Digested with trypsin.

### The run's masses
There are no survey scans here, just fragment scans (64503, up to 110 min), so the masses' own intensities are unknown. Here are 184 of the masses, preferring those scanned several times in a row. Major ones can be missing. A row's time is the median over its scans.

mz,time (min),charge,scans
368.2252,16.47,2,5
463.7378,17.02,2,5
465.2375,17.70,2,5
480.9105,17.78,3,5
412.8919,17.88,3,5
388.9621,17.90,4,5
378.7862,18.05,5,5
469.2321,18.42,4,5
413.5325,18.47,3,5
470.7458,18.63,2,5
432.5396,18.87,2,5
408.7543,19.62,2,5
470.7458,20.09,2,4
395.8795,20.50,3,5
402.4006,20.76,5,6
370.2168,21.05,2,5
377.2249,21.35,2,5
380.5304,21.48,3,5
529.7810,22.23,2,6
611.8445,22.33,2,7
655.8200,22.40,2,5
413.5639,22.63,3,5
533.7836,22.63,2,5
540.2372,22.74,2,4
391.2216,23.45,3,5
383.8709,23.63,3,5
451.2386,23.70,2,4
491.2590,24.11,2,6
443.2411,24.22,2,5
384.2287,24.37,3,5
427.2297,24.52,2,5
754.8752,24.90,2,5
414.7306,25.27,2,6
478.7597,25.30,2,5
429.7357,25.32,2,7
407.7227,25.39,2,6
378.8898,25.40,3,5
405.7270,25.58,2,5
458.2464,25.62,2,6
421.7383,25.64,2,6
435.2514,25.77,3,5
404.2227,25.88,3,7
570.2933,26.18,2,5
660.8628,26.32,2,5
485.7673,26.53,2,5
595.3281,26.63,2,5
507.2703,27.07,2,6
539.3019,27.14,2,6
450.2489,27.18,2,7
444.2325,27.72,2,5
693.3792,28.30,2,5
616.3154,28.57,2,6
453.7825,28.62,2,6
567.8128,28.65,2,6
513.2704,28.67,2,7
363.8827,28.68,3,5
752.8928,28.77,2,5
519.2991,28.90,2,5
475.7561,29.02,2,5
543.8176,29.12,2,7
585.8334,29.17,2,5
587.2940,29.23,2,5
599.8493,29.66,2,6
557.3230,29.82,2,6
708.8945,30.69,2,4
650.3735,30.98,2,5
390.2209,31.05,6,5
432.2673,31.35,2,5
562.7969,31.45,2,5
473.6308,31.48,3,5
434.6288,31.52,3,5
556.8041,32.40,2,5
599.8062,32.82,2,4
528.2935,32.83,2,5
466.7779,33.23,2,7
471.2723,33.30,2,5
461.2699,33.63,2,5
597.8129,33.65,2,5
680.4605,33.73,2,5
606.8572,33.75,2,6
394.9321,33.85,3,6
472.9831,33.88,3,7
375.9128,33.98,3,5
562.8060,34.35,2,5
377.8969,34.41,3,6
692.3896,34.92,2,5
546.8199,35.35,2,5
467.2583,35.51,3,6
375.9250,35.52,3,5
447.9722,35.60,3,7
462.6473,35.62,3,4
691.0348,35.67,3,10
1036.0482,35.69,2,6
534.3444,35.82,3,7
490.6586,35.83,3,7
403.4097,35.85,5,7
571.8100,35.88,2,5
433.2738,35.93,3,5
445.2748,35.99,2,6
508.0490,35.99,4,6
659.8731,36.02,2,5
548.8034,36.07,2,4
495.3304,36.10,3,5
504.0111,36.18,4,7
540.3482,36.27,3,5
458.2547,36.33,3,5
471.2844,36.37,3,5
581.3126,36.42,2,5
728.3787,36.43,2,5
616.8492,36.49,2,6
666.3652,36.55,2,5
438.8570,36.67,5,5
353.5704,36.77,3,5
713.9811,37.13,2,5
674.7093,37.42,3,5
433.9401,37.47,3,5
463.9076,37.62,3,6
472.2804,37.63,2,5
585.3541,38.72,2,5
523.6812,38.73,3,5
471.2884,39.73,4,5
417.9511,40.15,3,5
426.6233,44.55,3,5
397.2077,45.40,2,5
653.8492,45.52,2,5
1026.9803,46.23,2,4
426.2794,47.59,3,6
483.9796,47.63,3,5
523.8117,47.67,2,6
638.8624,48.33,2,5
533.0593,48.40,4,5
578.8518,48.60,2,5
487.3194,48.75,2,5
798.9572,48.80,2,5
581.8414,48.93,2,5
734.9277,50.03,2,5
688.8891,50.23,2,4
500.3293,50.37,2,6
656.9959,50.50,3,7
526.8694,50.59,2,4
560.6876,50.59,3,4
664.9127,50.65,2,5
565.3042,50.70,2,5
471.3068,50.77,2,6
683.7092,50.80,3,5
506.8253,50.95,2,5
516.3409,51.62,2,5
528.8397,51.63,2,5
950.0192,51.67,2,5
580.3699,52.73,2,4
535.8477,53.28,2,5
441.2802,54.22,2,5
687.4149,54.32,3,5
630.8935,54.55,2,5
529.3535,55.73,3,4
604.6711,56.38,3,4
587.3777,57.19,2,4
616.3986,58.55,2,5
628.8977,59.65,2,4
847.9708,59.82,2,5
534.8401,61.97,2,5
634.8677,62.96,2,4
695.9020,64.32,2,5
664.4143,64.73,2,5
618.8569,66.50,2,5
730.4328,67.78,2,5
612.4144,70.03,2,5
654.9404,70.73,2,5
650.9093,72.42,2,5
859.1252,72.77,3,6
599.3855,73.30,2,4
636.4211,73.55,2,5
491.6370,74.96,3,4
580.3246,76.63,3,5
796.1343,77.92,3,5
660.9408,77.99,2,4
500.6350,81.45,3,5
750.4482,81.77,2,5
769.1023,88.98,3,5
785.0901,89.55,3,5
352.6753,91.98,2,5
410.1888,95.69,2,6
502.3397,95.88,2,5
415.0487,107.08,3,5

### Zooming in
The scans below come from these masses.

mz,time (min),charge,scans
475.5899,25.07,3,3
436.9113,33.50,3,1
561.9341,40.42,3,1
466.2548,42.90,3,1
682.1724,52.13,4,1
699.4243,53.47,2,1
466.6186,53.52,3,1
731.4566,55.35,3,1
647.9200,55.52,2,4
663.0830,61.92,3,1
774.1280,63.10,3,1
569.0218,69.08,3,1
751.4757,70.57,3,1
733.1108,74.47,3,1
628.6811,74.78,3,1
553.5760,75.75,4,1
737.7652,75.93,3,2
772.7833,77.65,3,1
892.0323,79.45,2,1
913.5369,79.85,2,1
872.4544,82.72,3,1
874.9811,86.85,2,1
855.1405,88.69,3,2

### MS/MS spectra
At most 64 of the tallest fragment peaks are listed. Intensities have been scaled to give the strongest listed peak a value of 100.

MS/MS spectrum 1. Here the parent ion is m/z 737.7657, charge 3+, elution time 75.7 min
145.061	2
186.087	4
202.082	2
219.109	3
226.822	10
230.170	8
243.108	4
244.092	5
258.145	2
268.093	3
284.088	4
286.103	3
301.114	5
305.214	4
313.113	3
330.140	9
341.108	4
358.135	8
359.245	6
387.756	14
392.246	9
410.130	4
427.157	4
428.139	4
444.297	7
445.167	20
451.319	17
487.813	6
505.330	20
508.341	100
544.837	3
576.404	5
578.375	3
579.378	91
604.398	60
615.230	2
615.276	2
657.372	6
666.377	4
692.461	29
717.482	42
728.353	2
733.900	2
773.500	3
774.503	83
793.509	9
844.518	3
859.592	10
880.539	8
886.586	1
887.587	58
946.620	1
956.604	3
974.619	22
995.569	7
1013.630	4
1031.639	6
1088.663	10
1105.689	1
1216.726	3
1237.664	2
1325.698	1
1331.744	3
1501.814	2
Matched peaks:
internal SG 145.061
internal GQ 186.087
internal SGG 202.082
internal GGQ 243.108
internal QD 244.092
internal GIS 258.145
internal GQD 301.114
intact tag 305.214
internal SGGQ 330.140
internal GGQD 358.135
b1 392.246
y1 451.319
b2 505.330
y2 508.341
a3 576.404
y3 579.378
b3 604.398
y4 692.461
b4 717.482
b5 774.503
y5 793.509
a6 859.592
y6 880.539
b6 887.587
a7 946.620
b7-H2O 956.604
b7 974.619
y7 995.569
b8-H2O 1013.630
b8 1031.639
b9 1088.663
b10 1216.726
y10 1237.664
b11 1331.744
b13-H2O 1501.814
Possible identities:
* [TMTpro]-SLVLGISGGQDSTLAGK[TMTpro] (99%)

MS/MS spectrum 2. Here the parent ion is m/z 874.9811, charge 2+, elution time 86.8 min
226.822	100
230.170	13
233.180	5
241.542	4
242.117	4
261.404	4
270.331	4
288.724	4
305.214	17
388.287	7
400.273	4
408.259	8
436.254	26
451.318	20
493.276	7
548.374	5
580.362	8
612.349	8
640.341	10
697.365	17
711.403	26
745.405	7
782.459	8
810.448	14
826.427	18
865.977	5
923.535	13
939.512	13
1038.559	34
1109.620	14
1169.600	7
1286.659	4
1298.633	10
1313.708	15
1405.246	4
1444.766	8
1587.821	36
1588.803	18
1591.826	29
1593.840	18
Matched peaks:
intact tag 305.214
a1 408.259
b1 436.254
y1 451.318
b2 493.276
y2 580.362
a3 612.349
b3 640.341
b4 697.365
y3 711.403
a5 782.459
b5 810.448
y4 826.427
p-H2O^2 865.977
b6 923.535
y5 939.512
b7 1038.559
y7 1109.620
b8 1169.600
b9 1298.633
y9 1313.708
Possible identities:
* [TMTpro]-MGFGLLDMEK[TMTpro] (99%)

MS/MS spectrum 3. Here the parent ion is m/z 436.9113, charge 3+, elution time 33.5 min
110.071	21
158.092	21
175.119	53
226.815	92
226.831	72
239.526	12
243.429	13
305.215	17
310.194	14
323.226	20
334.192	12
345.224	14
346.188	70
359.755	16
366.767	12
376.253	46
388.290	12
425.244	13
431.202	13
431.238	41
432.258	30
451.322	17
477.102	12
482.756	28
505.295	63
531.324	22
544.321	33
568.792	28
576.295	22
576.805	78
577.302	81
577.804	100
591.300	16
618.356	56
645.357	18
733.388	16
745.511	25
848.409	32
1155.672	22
Matched peaks:
y1-NH3 158.092
y1 175.119
intact tag 305.215
y3 345.224
b3^2 346.188
p-NH3^3 431.238
y4 432.258
b6^2 482.756
y5 531.324
y6 618.356
y7 733.388
y8 848.409
Possible identities:
* [TMTpro]-RDDSVSLGR (99%)

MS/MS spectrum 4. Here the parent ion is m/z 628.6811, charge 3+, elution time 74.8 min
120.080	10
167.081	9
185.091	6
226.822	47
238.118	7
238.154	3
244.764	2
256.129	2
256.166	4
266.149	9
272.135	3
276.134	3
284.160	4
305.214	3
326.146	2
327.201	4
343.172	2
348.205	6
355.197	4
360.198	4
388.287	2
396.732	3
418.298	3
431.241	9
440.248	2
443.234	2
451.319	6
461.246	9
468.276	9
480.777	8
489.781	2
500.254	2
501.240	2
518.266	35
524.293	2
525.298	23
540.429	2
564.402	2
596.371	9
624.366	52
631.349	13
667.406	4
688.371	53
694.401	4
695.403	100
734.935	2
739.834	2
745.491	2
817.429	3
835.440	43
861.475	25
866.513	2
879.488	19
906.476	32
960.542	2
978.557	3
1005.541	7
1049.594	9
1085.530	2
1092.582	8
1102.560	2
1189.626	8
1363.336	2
Matched peaks:
imm. F 120.080
internal PS-H2O 167.081
internal PS 185.091
internal APS-H2O 238.118
internal APS 256.129
internal PSV-H2O 266.149
y2-NH3 272.135
internal AFG 276.134
internal PSV 284.160
intact tag 305.214
y3-NH3 343.172
internal VAPS 355.197
y3 360.198
y4-H2O 443.234
y4 461.246
b1 468.276
y5-H2O 500.254
y5-NH3 501.240
y5 518.266
b2 525.298
a3 596.371
b3 624.366
y6 631.349
a4 667.406
y7 688.371
b4 695.403
y8-H2O 817.429
y8 835.440
b6-H2O 861.475
b6 879.488
y9 906.476
b7-H2O 960.542
b7 978.557
y10 1005.541
b8 1049.594
y11 1092.582
y12 1189.626
Possible identities:
* [TMTpro]-YGVAPSVAFGLGTANR (99%)

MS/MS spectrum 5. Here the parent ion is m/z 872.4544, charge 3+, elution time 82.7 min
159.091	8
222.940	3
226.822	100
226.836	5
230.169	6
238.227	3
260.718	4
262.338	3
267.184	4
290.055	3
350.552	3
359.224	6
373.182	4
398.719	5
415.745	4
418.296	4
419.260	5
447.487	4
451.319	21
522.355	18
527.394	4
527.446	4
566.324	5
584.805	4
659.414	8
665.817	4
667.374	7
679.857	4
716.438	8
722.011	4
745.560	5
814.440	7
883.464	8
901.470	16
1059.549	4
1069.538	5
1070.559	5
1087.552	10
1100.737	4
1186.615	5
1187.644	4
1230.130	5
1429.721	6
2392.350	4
Matched peaks:
imm. W 159.091
y5^2 415.745
b1 419.260
y1 451.319
y2 522.355
b2 566.324
y3 659.414
b3 667.374
y10^2 679.857
y4 716.438
b4 814.440
b5-H2O 883.464
b5 901.470
b6-H2O 1069.538
b6 1087.552
b7 1186.615
b10 1429.721
Possible identities:
* [TMTpro]-NFTFSWVAGDLDQNGHAK[TMTpro] (99%)

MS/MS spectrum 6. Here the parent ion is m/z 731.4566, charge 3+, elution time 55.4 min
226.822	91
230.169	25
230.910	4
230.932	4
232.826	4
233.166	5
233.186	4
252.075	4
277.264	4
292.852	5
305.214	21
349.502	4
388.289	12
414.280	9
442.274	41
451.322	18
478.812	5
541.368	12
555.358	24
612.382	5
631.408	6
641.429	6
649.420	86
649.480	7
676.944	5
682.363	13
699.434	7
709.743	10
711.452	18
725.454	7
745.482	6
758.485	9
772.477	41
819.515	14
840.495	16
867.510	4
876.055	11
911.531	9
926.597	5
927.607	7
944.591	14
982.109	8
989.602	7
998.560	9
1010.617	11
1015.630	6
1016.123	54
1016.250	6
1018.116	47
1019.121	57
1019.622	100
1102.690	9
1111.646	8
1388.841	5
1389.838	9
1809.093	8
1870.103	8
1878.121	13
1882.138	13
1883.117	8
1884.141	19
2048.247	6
Matched peaks:
intact tag 305.214
a1 414.280
b1 442.274
y1 451.322
y4^2 541.368
b2 555.358
b3 612.382
y3-H2O 631.408
y6^2 641.429
y3 649.420
y7^2 676.944
b4 711.452
p-H2O^3 725.454
b9^2 772.477
y10^2 819.515
b5 840.495
y11^2 876.055
b6 911.531
b7 998.560
b8 1111.646
Possible identities:
* [TMTpro]-HLGVEASLK[TMTpro]PTK[TMTpro] (99%)

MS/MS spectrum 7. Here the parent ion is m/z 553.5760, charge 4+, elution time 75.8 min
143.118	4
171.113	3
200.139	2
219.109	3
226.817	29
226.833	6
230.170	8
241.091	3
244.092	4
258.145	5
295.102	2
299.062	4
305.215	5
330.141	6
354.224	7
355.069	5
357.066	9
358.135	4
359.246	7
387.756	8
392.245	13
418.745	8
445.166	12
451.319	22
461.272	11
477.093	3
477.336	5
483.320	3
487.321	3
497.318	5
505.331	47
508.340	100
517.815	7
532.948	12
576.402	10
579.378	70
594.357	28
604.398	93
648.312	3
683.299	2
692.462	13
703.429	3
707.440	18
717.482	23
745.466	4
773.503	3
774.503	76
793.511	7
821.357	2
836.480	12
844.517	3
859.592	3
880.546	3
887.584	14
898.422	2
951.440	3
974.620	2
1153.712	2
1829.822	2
The same neutral mass as scan 1, in a different charge state and at about the same time. Shared peaks include that scan's b6, b7, y1, y2, y3, y4, y5 and y6.
Matched peaks:
internal LG-CO 143.118
internal LG 171.113
internal QD 244.092
internal GIS 258.145
intact tag 305.215
internal SGGQ 330.141
internal GGQD 358.135
b1 392.245
y1 451.319
a2 477.336
b2-H2O 487.321
b2 505.331
y2 508.340
a3 576.402
y3 579.378
b3 604.398
y4 692.462
b4 717.482
b5 774.503
y5 793.511
a6 859.592
y6 880.546
b6 887.584
b7 974.620
Possible identities:
* [TMTpro]-SLVLGISGGQDSTLAGK[TMTpro] (99%)

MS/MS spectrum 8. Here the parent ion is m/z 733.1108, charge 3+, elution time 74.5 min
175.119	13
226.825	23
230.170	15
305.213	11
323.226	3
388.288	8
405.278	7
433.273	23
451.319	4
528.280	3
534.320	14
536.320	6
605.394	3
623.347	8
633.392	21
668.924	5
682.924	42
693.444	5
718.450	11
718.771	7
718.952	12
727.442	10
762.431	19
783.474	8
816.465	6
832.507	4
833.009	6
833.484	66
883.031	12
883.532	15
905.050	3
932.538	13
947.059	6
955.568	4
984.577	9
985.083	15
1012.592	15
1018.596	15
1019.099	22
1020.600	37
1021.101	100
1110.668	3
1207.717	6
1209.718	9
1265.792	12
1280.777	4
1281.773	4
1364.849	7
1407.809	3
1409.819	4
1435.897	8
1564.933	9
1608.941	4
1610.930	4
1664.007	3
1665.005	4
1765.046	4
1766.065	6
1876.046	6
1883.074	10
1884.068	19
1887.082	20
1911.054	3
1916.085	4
Matched peaks:
y1 175.119
intact tag 305.213
a1 405.278
b1 433.273
b2 534.320
y4 536.320
a3 605.394
y5 623.347
b3 633.392
b7^2 682.924
y10^2 718.450
y10^2 isotope 718.952
p-NH3^3 727.442
b4 762.431
y7-NH3 816.465
y12^2 832.507
y12^2 isotope 833.009
y13^2 883.031
y13^2 isotope 883.532
b11^2 905.050
b6 932.538
b12-NH3^2 947.059
b12^2 955.568
y8 1265.792
b7 1364.849
y10 1435.897
y11 1564.933
y12 1664.007
y12 isotope 1665.005
y13 1765.046
y13 isotope 1766.065
Possible identities:
* [TMTpro]-QTVEAVK[TMTpro]PLSFTLR (98%)

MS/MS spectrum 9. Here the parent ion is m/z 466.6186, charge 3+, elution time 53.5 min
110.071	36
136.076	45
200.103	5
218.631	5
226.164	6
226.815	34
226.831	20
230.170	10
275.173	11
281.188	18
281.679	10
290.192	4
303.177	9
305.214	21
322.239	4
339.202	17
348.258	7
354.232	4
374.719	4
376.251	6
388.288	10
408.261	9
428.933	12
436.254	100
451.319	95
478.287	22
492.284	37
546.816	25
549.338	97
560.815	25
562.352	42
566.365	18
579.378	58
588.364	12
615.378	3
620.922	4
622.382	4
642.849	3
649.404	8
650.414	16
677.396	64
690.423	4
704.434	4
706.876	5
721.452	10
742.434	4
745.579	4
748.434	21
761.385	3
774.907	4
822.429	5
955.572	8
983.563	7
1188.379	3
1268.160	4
Matched peaks:
internal QA 200.103
y1^2 226.164
y2-NH3^2 281.679
y2^2 290.192
intact tag 305.214
a1 408.261
b1 436.254
y1 451.319
b2 549.338
y2-NH3 562.352
y2 579.378
a3 649.404
y3 650.414
b3 677.396
y4 721.452
b4 748.434
Possible identities:
* [TMTpro]-MLQAAQK[TMTpro] (99%)

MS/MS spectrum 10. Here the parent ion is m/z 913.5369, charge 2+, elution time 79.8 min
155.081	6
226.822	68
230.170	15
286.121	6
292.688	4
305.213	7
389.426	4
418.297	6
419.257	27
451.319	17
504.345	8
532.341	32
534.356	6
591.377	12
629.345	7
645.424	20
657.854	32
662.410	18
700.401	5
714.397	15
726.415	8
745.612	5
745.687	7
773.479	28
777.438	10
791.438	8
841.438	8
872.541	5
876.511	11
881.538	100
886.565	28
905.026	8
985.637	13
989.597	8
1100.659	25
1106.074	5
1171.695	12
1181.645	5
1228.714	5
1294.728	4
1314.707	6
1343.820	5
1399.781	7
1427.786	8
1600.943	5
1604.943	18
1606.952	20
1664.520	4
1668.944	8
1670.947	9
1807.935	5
Matched peaks:
intact tag 305.213
b1 419.257
y1 451.319
a2 504.345
b2 532.341
y2-CH4SO 534.356
y3-CH4SO 591.377
b3 645.424
y4-CH4SO 662.410
y4 726.415
b4 773.479
y5-CH4SO 777.438
y5 841.438
y6-CH4SO 876.511
p-CH4SO^2 881.538
b5 886.565
p-NH3^2 905.026
b6 985.637
y7-CH4SO 989.597
b7 1100.659
b8 1171.695
y8 1181.645
b9 1228.714
y9 1294.728
y10-CH4SO 1343.820
Possible identities:
* [TMTpro]-NIIQLVDAGM[Oxidation]K[TMTpro] (99%)

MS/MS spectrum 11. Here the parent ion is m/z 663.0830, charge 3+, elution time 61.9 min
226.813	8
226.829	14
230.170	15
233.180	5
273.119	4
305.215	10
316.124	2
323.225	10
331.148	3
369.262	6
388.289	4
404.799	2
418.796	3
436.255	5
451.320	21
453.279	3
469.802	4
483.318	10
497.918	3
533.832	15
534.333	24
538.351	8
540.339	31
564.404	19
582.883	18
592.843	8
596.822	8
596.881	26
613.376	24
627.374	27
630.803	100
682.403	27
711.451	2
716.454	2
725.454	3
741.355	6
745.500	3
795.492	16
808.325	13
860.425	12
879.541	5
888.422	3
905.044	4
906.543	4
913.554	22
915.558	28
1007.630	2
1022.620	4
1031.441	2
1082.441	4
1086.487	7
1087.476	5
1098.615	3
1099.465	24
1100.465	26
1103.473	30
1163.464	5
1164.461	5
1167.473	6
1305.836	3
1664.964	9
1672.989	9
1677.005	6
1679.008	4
Matched peaks:
intact tag 305.215
b1^2 369.262
b2^2 418.796
y1 451.320
b3^2 483.318
y2 538.351
b4^2 540.339
b5^2 596.881
y4 682.403
b8^2 725.454
y5 795.492
y7 1022.620
b6 1305.836
Possible identities:
* [TMTpro]-K[TMTpro]VENILGSSK[TMTpro] (99%)

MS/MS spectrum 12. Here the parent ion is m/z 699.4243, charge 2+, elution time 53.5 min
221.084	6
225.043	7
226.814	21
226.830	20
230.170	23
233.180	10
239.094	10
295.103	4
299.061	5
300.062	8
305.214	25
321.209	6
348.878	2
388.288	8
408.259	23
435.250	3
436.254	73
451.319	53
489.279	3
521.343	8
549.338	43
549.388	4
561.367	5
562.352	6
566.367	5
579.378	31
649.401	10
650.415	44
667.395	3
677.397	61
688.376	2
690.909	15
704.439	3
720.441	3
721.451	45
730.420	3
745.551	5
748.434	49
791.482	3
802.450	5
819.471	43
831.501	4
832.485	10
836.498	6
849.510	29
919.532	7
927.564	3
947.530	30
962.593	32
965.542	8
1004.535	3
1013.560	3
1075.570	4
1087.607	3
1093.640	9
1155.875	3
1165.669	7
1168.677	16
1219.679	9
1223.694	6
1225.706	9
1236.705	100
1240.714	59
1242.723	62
The same neutral mass as scan 9, at another charge and at about the same time. Shared peaks include that scan's b1, b2, b3, b4, y1, y2, y3 and y4.
Matched peaks:
intact tag 305.214
a1 408.259
b1 436.254
y1 451.319
a2 521.343
b2 549.338
y2-H2O 561.367
y2-NH3 562.352
y2 579.378
a3 649.401
y3 650.415
b3 677.397
p-NH3^2 690.909
a4 720.441
y4 721.451
b4-H2O 730.420
b4 748.434
b5-NH3 802.450
b5 819.471
y5-NH3 832.485
y5 849.510
a6 919.532
b6 947.530
y6 962.593
Possible identities:
* [TMTpro]-MLQAAQK[TMTpro] (99%)

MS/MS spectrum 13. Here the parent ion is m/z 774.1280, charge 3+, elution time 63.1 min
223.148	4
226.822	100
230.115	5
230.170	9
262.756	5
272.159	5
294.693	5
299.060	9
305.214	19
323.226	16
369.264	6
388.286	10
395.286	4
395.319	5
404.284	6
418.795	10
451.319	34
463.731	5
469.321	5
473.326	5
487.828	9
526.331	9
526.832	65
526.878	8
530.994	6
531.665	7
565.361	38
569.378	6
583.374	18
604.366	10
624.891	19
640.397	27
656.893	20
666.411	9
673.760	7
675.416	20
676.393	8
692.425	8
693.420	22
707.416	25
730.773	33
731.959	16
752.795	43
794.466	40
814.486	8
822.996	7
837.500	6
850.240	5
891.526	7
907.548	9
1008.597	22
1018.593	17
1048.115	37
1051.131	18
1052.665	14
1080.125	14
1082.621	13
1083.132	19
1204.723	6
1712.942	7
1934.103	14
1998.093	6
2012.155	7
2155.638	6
Matched peaks:
intact tag 305.214
b1^2 369.264
b2^2 418.795
y1 451.319
b3^2 469.321
b4^2 526.832
y2 565.361
b5^2 583.374
b6^2 656.893
y3-NH3 676.393
y3 693.420
b7^2 707.416
p-CH4SO^3 752.795
y4 794.466
b9^2 814.486
y5 907.548
y6 1008.597
b4 1052.665
y8-CH4SO 1204.723
Possible identities:
* [TMTpro]-K[TMTpro]VTDLM[Oxidation]TLTQNK[TMTpro] (99%)

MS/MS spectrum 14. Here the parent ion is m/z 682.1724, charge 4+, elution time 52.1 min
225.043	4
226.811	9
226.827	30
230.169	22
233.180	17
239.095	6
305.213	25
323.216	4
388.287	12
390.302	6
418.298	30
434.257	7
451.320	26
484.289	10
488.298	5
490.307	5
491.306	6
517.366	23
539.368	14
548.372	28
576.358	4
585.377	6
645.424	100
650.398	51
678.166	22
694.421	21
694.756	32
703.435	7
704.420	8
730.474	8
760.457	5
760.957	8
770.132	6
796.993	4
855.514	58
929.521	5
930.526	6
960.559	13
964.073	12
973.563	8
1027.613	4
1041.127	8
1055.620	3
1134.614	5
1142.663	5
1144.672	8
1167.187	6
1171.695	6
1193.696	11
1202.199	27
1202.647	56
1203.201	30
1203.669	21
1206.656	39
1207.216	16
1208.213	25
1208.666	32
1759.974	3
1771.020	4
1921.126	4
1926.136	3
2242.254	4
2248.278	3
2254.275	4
Matched peaks:
intact tag 305.213
y3^2 323.216
a1 390.302
b1 418.298
y1 451.320
b2 517.366
y4^2 539.368
y2 548.372
y3 645.424
b10^3 694.421
b10^3 isotope 694.756
b7^2 703.435
b4 730.474
b8^2 760.457
b8^2 isotope 760.957
y12^3 770.132
b6 973.563
b10^2 1041.127
y10^2 1055.620
Possible identities:
* [TMTpro]-LVVNNEK[TMTpro]NEK[TMTpro]PPK[TMTpro] (99%)

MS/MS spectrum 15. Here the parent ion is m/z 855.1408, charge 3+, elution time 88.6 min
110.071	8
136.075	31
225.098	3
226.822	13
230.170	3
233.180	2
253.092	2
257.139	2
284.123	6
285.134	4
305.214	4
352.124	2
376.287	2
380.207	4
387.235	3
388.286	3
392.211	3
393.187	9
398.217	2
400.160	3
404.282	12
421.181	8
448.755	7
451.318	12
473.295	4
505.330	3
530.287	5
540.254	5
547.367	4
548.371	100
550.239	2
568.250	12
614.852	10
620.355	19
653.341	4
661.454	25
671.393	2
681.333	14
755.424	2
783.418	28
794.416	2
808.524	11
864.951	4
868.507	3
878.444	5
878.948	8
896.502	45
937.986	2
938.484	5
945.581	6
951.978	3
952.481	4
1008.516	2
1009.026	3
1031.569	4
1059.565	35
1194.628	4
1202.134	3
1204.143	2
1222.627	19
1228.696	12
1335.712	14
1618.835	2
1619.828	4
Matched peaks:
imm. H 110.071
imm. Y 136.075
internal DH-CO 225.098
internal DH 253.092
internal HF-CO 257.139
internal PAD 284.123
internal HF 285.134
intact tag 305.214
a1 376.287
internal HFL 398.217
internal DHF 400.160
b1 404.282
internal PADH 421.181
y1 451.318
y5^2 473.295
b2 505.330
y2 548.371
internal PADHF 568.250
y8^2 614.852
b3 620.355
y3 661.454
y9^2 671.393
internal PADHFL 681.333
a4 755.424
b4 783.418
y4 808.524
a5 868.507
b12^2 878.444
b12^2 isotope 878.948
b5 896.502
y5 945.581
b13^2 951.978
b13^2 isotope 952.481
b14^2 1008.516
b14^2 isotope 1009.026
a6 1031.569
b6 1059.565
a7 1194.628
b7 1222.627
y8 1228.696
b8 1335.712
b11 1618.835
b11 isotope 1619.828
Possible identities:
* [TMTpro]-VTDYLYYLPADHFLPK[TMTpro] (95%)

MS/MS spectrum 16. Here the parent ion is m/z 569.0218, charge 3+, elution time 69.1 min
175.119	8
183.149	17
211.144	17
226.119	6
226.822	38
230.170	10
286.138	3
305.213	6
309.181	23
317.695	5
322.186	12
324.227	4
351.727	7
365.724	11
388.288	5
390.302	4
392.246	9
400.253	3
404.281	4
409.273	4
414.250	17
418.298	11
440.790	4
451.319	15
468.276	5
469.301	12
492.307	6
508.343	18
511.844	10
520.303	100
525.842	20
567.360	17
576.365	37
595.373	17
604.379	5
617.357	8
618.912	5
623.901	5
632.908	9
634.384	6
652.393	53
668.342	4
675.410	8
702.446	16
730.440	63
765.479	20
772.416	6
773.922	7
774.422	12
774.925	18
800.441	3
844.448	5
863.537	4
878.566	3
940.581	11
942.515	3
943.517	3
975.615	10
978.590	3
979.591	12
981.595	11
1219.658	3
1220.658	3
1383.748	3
Matched peaks:
internal PL-CO 183.149
internal PL 211.144
internal QP 226.119
intact tag 305.213
y4-H2O^2 317.695
internal LPI 324.227
b1 392.246
y1 451.319
a2 492.307
y2 508.343
b2 520.303
y3 595.373
b3 617.357
y4-H2O 634.384
y4 652.393
a4 702.446
b4 730.440
y5 765.479
y6 878.566
b6 940.581
y7 975.615
Possible identities:
* [TMTpro]-SQPLPIIGSGK[TMTpro] (99%)

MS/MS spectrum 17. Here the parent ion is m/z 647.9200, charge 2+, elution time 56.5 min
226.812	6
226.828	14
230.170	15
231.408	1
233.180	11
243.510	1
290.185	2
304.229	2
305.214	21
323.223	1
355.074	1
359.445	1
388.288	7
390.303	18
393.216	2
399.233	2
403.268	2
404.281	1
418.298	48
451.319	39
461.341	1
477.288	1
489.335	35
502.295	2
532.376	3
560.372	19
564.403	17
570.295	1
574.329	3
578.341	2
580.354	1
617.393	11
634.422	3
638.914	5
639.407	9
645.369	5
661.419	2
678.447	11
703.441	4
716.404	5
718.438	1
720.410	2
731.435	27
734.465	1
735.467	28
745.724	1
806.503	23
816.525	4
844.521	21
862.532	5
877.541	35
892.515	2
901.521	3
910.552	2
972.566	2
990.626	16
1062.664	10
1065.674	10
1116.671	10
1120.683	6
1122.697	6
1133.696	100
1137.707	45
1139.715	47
Matched peaks:
intact tag 305.214
a1 390.303
b1 418.298
y1 451.319
a2 461.341
b2 489.335
a3 532.376
b3 560.372
y2 564.403
b4 617.393
p-H2O^2 638.914
p-NH3^2 639.407
y3-NH3 661.419
y3 678.447
a5 703.441
y4-NH3 718.438
b5 731.435
y4 735.467
y5 806.503
a6 816.525
b6 844.521
y6 877.541
Possible identities:
* [TMTpro]-LAAGNLK[TMTpro] (99%)

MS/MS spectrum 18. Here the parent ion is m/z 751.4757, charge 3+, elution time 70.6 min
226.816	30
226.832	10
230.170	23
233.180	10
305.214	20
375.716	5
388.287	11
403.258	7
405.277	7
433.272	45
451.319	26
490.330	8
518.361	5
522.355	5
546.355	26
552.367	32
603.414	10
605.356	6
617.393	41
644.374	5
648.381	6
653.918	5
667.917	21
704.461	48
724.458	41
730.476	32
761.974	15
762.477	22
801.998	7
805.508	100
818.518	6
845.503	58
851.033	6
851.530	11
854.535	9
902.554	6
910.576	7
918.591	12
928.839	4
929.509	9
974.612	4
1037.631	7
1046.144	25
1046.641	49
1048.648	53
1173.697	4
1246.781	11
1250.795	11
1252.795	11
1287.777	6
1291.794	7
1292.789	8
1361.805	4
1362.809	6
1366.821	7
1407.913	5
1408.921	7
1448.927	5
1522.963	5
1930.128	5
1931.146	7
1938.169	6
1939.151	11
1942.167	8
Matched peaks:
intact tag 305.214
y5^2 403.258
a1 405.277
b1 433.272
y1 451.319
internal GK[TMTpro] 490.330
a2 518.361
b2 546.355
y2 552.367
internal GK[TMTpro]L 603.414
internal DGK[TMTpro] 605.356
b3 617.393
b7^2 667.917
y8^2 704.461
b8^2 724.458
b4 730.476
y9^2 761.974
y9^2 isotope 762.477
y5 805.508
y10^2 818.518
b5 845.503
b11^2 851.033
b11^2 isotope 851.530
y12^2 910.576
y6 918.591
y8 1407.913
y8 isotope 1408.921
Possible identities:
* [TMTpro]-QLALDGK[TMTpro]LPGVTK[TMTpro] (99%)

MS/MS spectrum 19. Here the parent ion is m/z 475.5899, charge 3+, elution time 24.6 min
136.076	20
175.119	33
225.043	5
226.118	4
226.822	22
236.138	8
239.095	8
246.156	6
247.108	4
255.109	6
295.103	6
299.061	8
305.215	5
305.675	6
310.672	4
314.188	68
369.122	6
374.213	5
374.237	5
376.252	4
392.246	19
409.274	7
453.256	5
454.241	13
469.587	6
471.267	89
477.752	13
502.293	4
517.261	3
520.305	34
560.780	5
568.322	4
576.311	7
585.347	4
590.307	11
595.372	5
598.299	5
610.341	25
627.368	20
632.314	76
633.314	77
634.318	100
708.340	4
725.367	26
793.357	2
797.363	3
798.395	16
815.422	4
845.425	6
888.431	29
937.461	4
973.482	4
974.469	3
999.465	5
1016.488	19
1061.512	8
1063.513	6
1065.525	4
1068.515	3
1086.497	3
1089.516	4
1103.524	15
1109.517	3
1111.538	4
Matched peaks:
imm. Y 136.076
y1 175.119
internal PQ 226.118
y4^2 236.138
y2 246.156
intact tag 305.215
y5-NH3^2 305.675
y5^2 314.188
y3 374.213
b1 392.246
y4-H2O 453.256
y4-NH3 454.241
p-H2O^3 469.587
y4 471.267
b5^2 477.752
b2-H2O 502.293
y8^2 517.261
b2 520.305
b7^2 590.307
y5-NH3 610.341
y5 627.368
y6-NH3 725.367
b4 798.395
y7-NH3 888.431
b5-NH3 937.461
y8-NH3 1016.488
Possible identities:
* [TMTpro]-SQYDRPQAR (99%)

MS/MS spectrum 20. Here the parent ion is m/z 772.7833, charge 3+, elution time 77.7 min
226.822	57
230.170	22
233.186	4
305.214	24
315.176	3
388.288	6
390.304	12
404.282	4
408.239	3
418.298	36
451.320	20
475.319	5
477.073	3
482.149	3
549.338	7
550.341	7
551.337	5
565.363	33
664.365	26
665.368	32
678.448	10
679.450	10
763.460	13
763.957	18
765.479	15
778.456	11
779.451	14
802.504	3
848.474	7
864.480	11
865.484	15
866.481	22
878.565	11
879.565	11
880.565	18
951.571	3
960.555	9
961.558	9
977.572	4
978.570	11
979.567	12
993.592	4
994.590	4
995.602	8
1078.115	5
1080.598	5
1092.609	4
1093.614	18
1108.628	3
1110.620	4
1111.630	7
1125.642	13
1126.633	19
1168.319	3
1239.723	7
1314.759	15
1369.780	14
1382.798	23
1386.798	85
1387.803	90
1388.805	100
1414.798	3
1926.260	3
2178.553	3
Matched peaks: nothing assigned
Possible identities: unassigned
Some peaks fit a peptide that may have been co-isolated: [TMTpro]-LMDLSINK[TMTpro] (2+, m/z 771.46): y1 451.320, b2 549.338, y2 565.363, b3 664.365, y3 678.448, y4 765.479, b5 864.480, y5 878.565, b6 977.572, y6 993.592

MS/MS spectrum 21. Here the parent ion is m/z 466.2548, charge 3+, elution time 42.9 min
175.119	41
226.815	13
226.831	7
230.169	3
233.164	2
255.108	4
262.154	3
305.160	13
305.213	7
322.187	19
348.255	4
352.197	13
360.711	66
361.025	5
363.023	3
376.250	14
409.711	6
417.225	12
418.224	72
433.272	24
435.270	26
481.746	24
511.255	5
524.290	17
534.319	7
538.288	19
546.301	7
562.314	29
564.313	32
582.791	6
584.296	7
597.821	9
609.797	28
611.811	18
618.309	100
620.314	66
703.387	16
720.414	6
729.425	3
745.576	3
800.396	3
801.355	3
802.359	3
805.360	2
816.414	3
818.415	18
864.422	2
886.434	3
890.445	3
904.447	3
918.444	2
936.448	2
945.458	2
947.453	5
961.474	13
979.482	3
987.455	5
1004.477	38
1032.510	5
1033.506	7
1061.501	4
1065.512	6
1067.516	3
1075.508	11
Matched peaks:
y1 175.119
y2-NH3 305.160
intact tag 305.213
y2 322.187
a1 348.255
y5-NH3^2 352.197
y5^2 360.711
b1 376.250
y6-NH3^2 409.711
b5^2 417.225
y6^2 418.224
b2 433.272
y3 435.270
b6^2 481.746
y8^2 511.255
a3 534.319
b7^2 538.288
y4-H2O 546.301
b3 562.314
y4 564.313
y5-NH3 703.387
y5 720.414
b5-NH3 816.414
y6-NH3 818.415
b6-NH3 945.458
y7-NH3 947.453
y8-NH3 1004.477
Possible identities:
* [TMTpro]-AGEDREIFR (99%)

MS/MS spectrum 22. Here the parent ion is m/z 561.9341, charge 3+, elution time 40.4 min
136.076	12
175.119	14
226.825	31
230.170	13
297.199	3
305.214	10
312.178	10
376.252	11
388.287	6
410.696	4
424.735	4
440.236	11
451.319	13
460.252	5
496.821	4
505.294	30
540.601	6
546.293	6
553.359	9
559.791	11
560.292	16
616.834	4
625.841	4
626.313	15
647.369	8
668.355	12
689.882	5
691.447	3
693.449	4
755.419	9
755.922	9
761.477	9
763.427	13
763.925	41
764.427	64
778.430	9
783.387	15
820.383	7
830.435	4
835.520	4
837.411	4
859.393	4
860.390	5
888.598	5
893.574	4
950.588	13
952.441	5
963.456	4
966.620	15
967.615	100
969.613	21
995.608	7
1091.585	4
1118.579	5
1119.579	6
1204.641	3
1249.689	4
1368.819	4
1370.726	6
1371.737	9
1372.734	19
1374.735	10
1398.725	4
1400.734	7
Matched peaks:
imm. Y 136.076
y1 175.119
intact tag 305.214
y2 312.178
b1 376.252
y3 440.236
b2 505.294
p-CH4SO^3 540.601
y4 626.313
b3 668.355
b4 783.387
y6-CH4SO 837.411
y7-CH4SO 952.441
Possible identities:
* [TMTpro]-AEYDQM[Oxidation]WQHR (99%)

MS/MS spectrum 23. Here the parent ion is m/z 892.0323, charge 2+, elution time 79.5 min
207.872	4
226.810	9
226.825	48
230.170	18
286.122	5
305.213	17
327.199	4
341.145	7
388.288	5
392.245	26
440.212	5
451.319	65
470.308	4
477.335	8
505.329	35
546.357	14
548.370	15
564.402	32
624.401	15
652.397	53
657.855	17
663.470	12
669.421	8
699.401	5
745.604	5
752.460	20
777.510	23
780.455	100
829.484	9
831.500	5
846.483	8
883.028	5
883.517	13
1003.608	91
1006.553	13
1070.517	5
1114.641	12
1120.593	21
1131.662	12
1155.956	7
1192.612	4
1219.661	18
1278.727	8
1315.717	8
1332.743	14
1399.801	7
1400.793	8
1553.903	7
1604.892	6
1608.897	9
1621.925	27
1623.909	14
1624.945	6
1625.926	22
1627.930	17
Matched peaks:
intact tag 305.213
internal NVL 327.199
internal PEN 341.145
b1 392.245
internal PENV 440.212
y1 451.319
a2 477.335
b2 505.329
y2 564.402
a3 624.401
b3 652.397
y3 663.470
a4 752.460
y4 777.510
b4 780.455
p-H2O^2 883.028
p-NH3^2 883.517
y6 1003.608
b6 1006.553
y7-NH3 1114.641
b7 1120.593
y7 1131.662
b8 1219.661
y8 1278.727
b9-NH3 1315.717
b9 1332.743
Possible identities:
* [TMTpro]-SLFQPENVLK[TMTpro] (99%)

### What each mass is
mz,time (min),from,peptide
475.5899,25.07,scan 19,[TMTpro]-SQYDRPQAR
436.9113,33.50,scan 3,[TMTpro]-RDDSVSLGR
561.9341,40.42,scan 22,[TMTpro]-AEYDQM[Oxidation]WQHR
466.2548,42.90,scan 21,[TMTpro]-AGEDREIFR
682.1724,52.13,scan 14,[TMTpro]-LVVNNEK[TMTpro]NEK[TMTpro]PPK[TMTpro]
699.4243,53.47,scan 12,[TMTpro]-MLQAAQK[TMTpro]
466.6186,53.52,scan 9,[TMTpro]-MLQAAQK[TMTpro]
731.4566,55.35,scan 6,[TMTpro]-HLGVEASLK[TMTpro]PTK[TMTpro]
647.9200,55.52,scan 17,[TMTpro]-LAAGNLK[TMTpro]
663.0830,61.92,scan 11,[TMTpro]-K[TMTpro]VENILGSSK[TMTpro]
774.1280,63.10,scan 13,[TMTpro]-K[TMTpro]VTDLM[Oxidation]TLTQNK[TMTpro]
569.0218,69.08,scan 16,[TMTpro]-SQPLPIIGSGK[TMTpro]
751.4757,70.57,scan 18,[TMTpro]-QLALDGK[TMTpro]LPGVTK[TMTpro]
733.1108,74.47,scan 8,[TMTpro]-QTVEAVK[TMTpro]PLSFTLR
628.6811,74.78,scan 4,[TMTpro]-YGVAPSVAFGLGTANR
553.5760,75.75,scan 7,[TMTpro]-SLVLGISGGQDSTLAGK[TMTpro]
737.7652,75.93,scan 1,[TMTpro]-SLVLGISGGQDSTLAGK[TMTpro]
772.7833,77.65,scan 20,unknown
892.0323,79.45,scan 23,[TMTpro]-SLFQPENVLK[TMTpro]
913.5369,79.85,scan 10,[TMTpro]-NIIQLVDAGM[Oxidation]K[TMTpro]
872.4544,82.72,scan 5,[TMTpro]-NFTFSWVAGDLDQNGHAK[TMTpro]
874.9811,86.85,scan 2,[TMTpro]-MGFGLLDMEK[TMTpro]
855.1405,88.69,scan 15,[TMTpro]-VTDYLYYLPADHFLPK[TMTpro]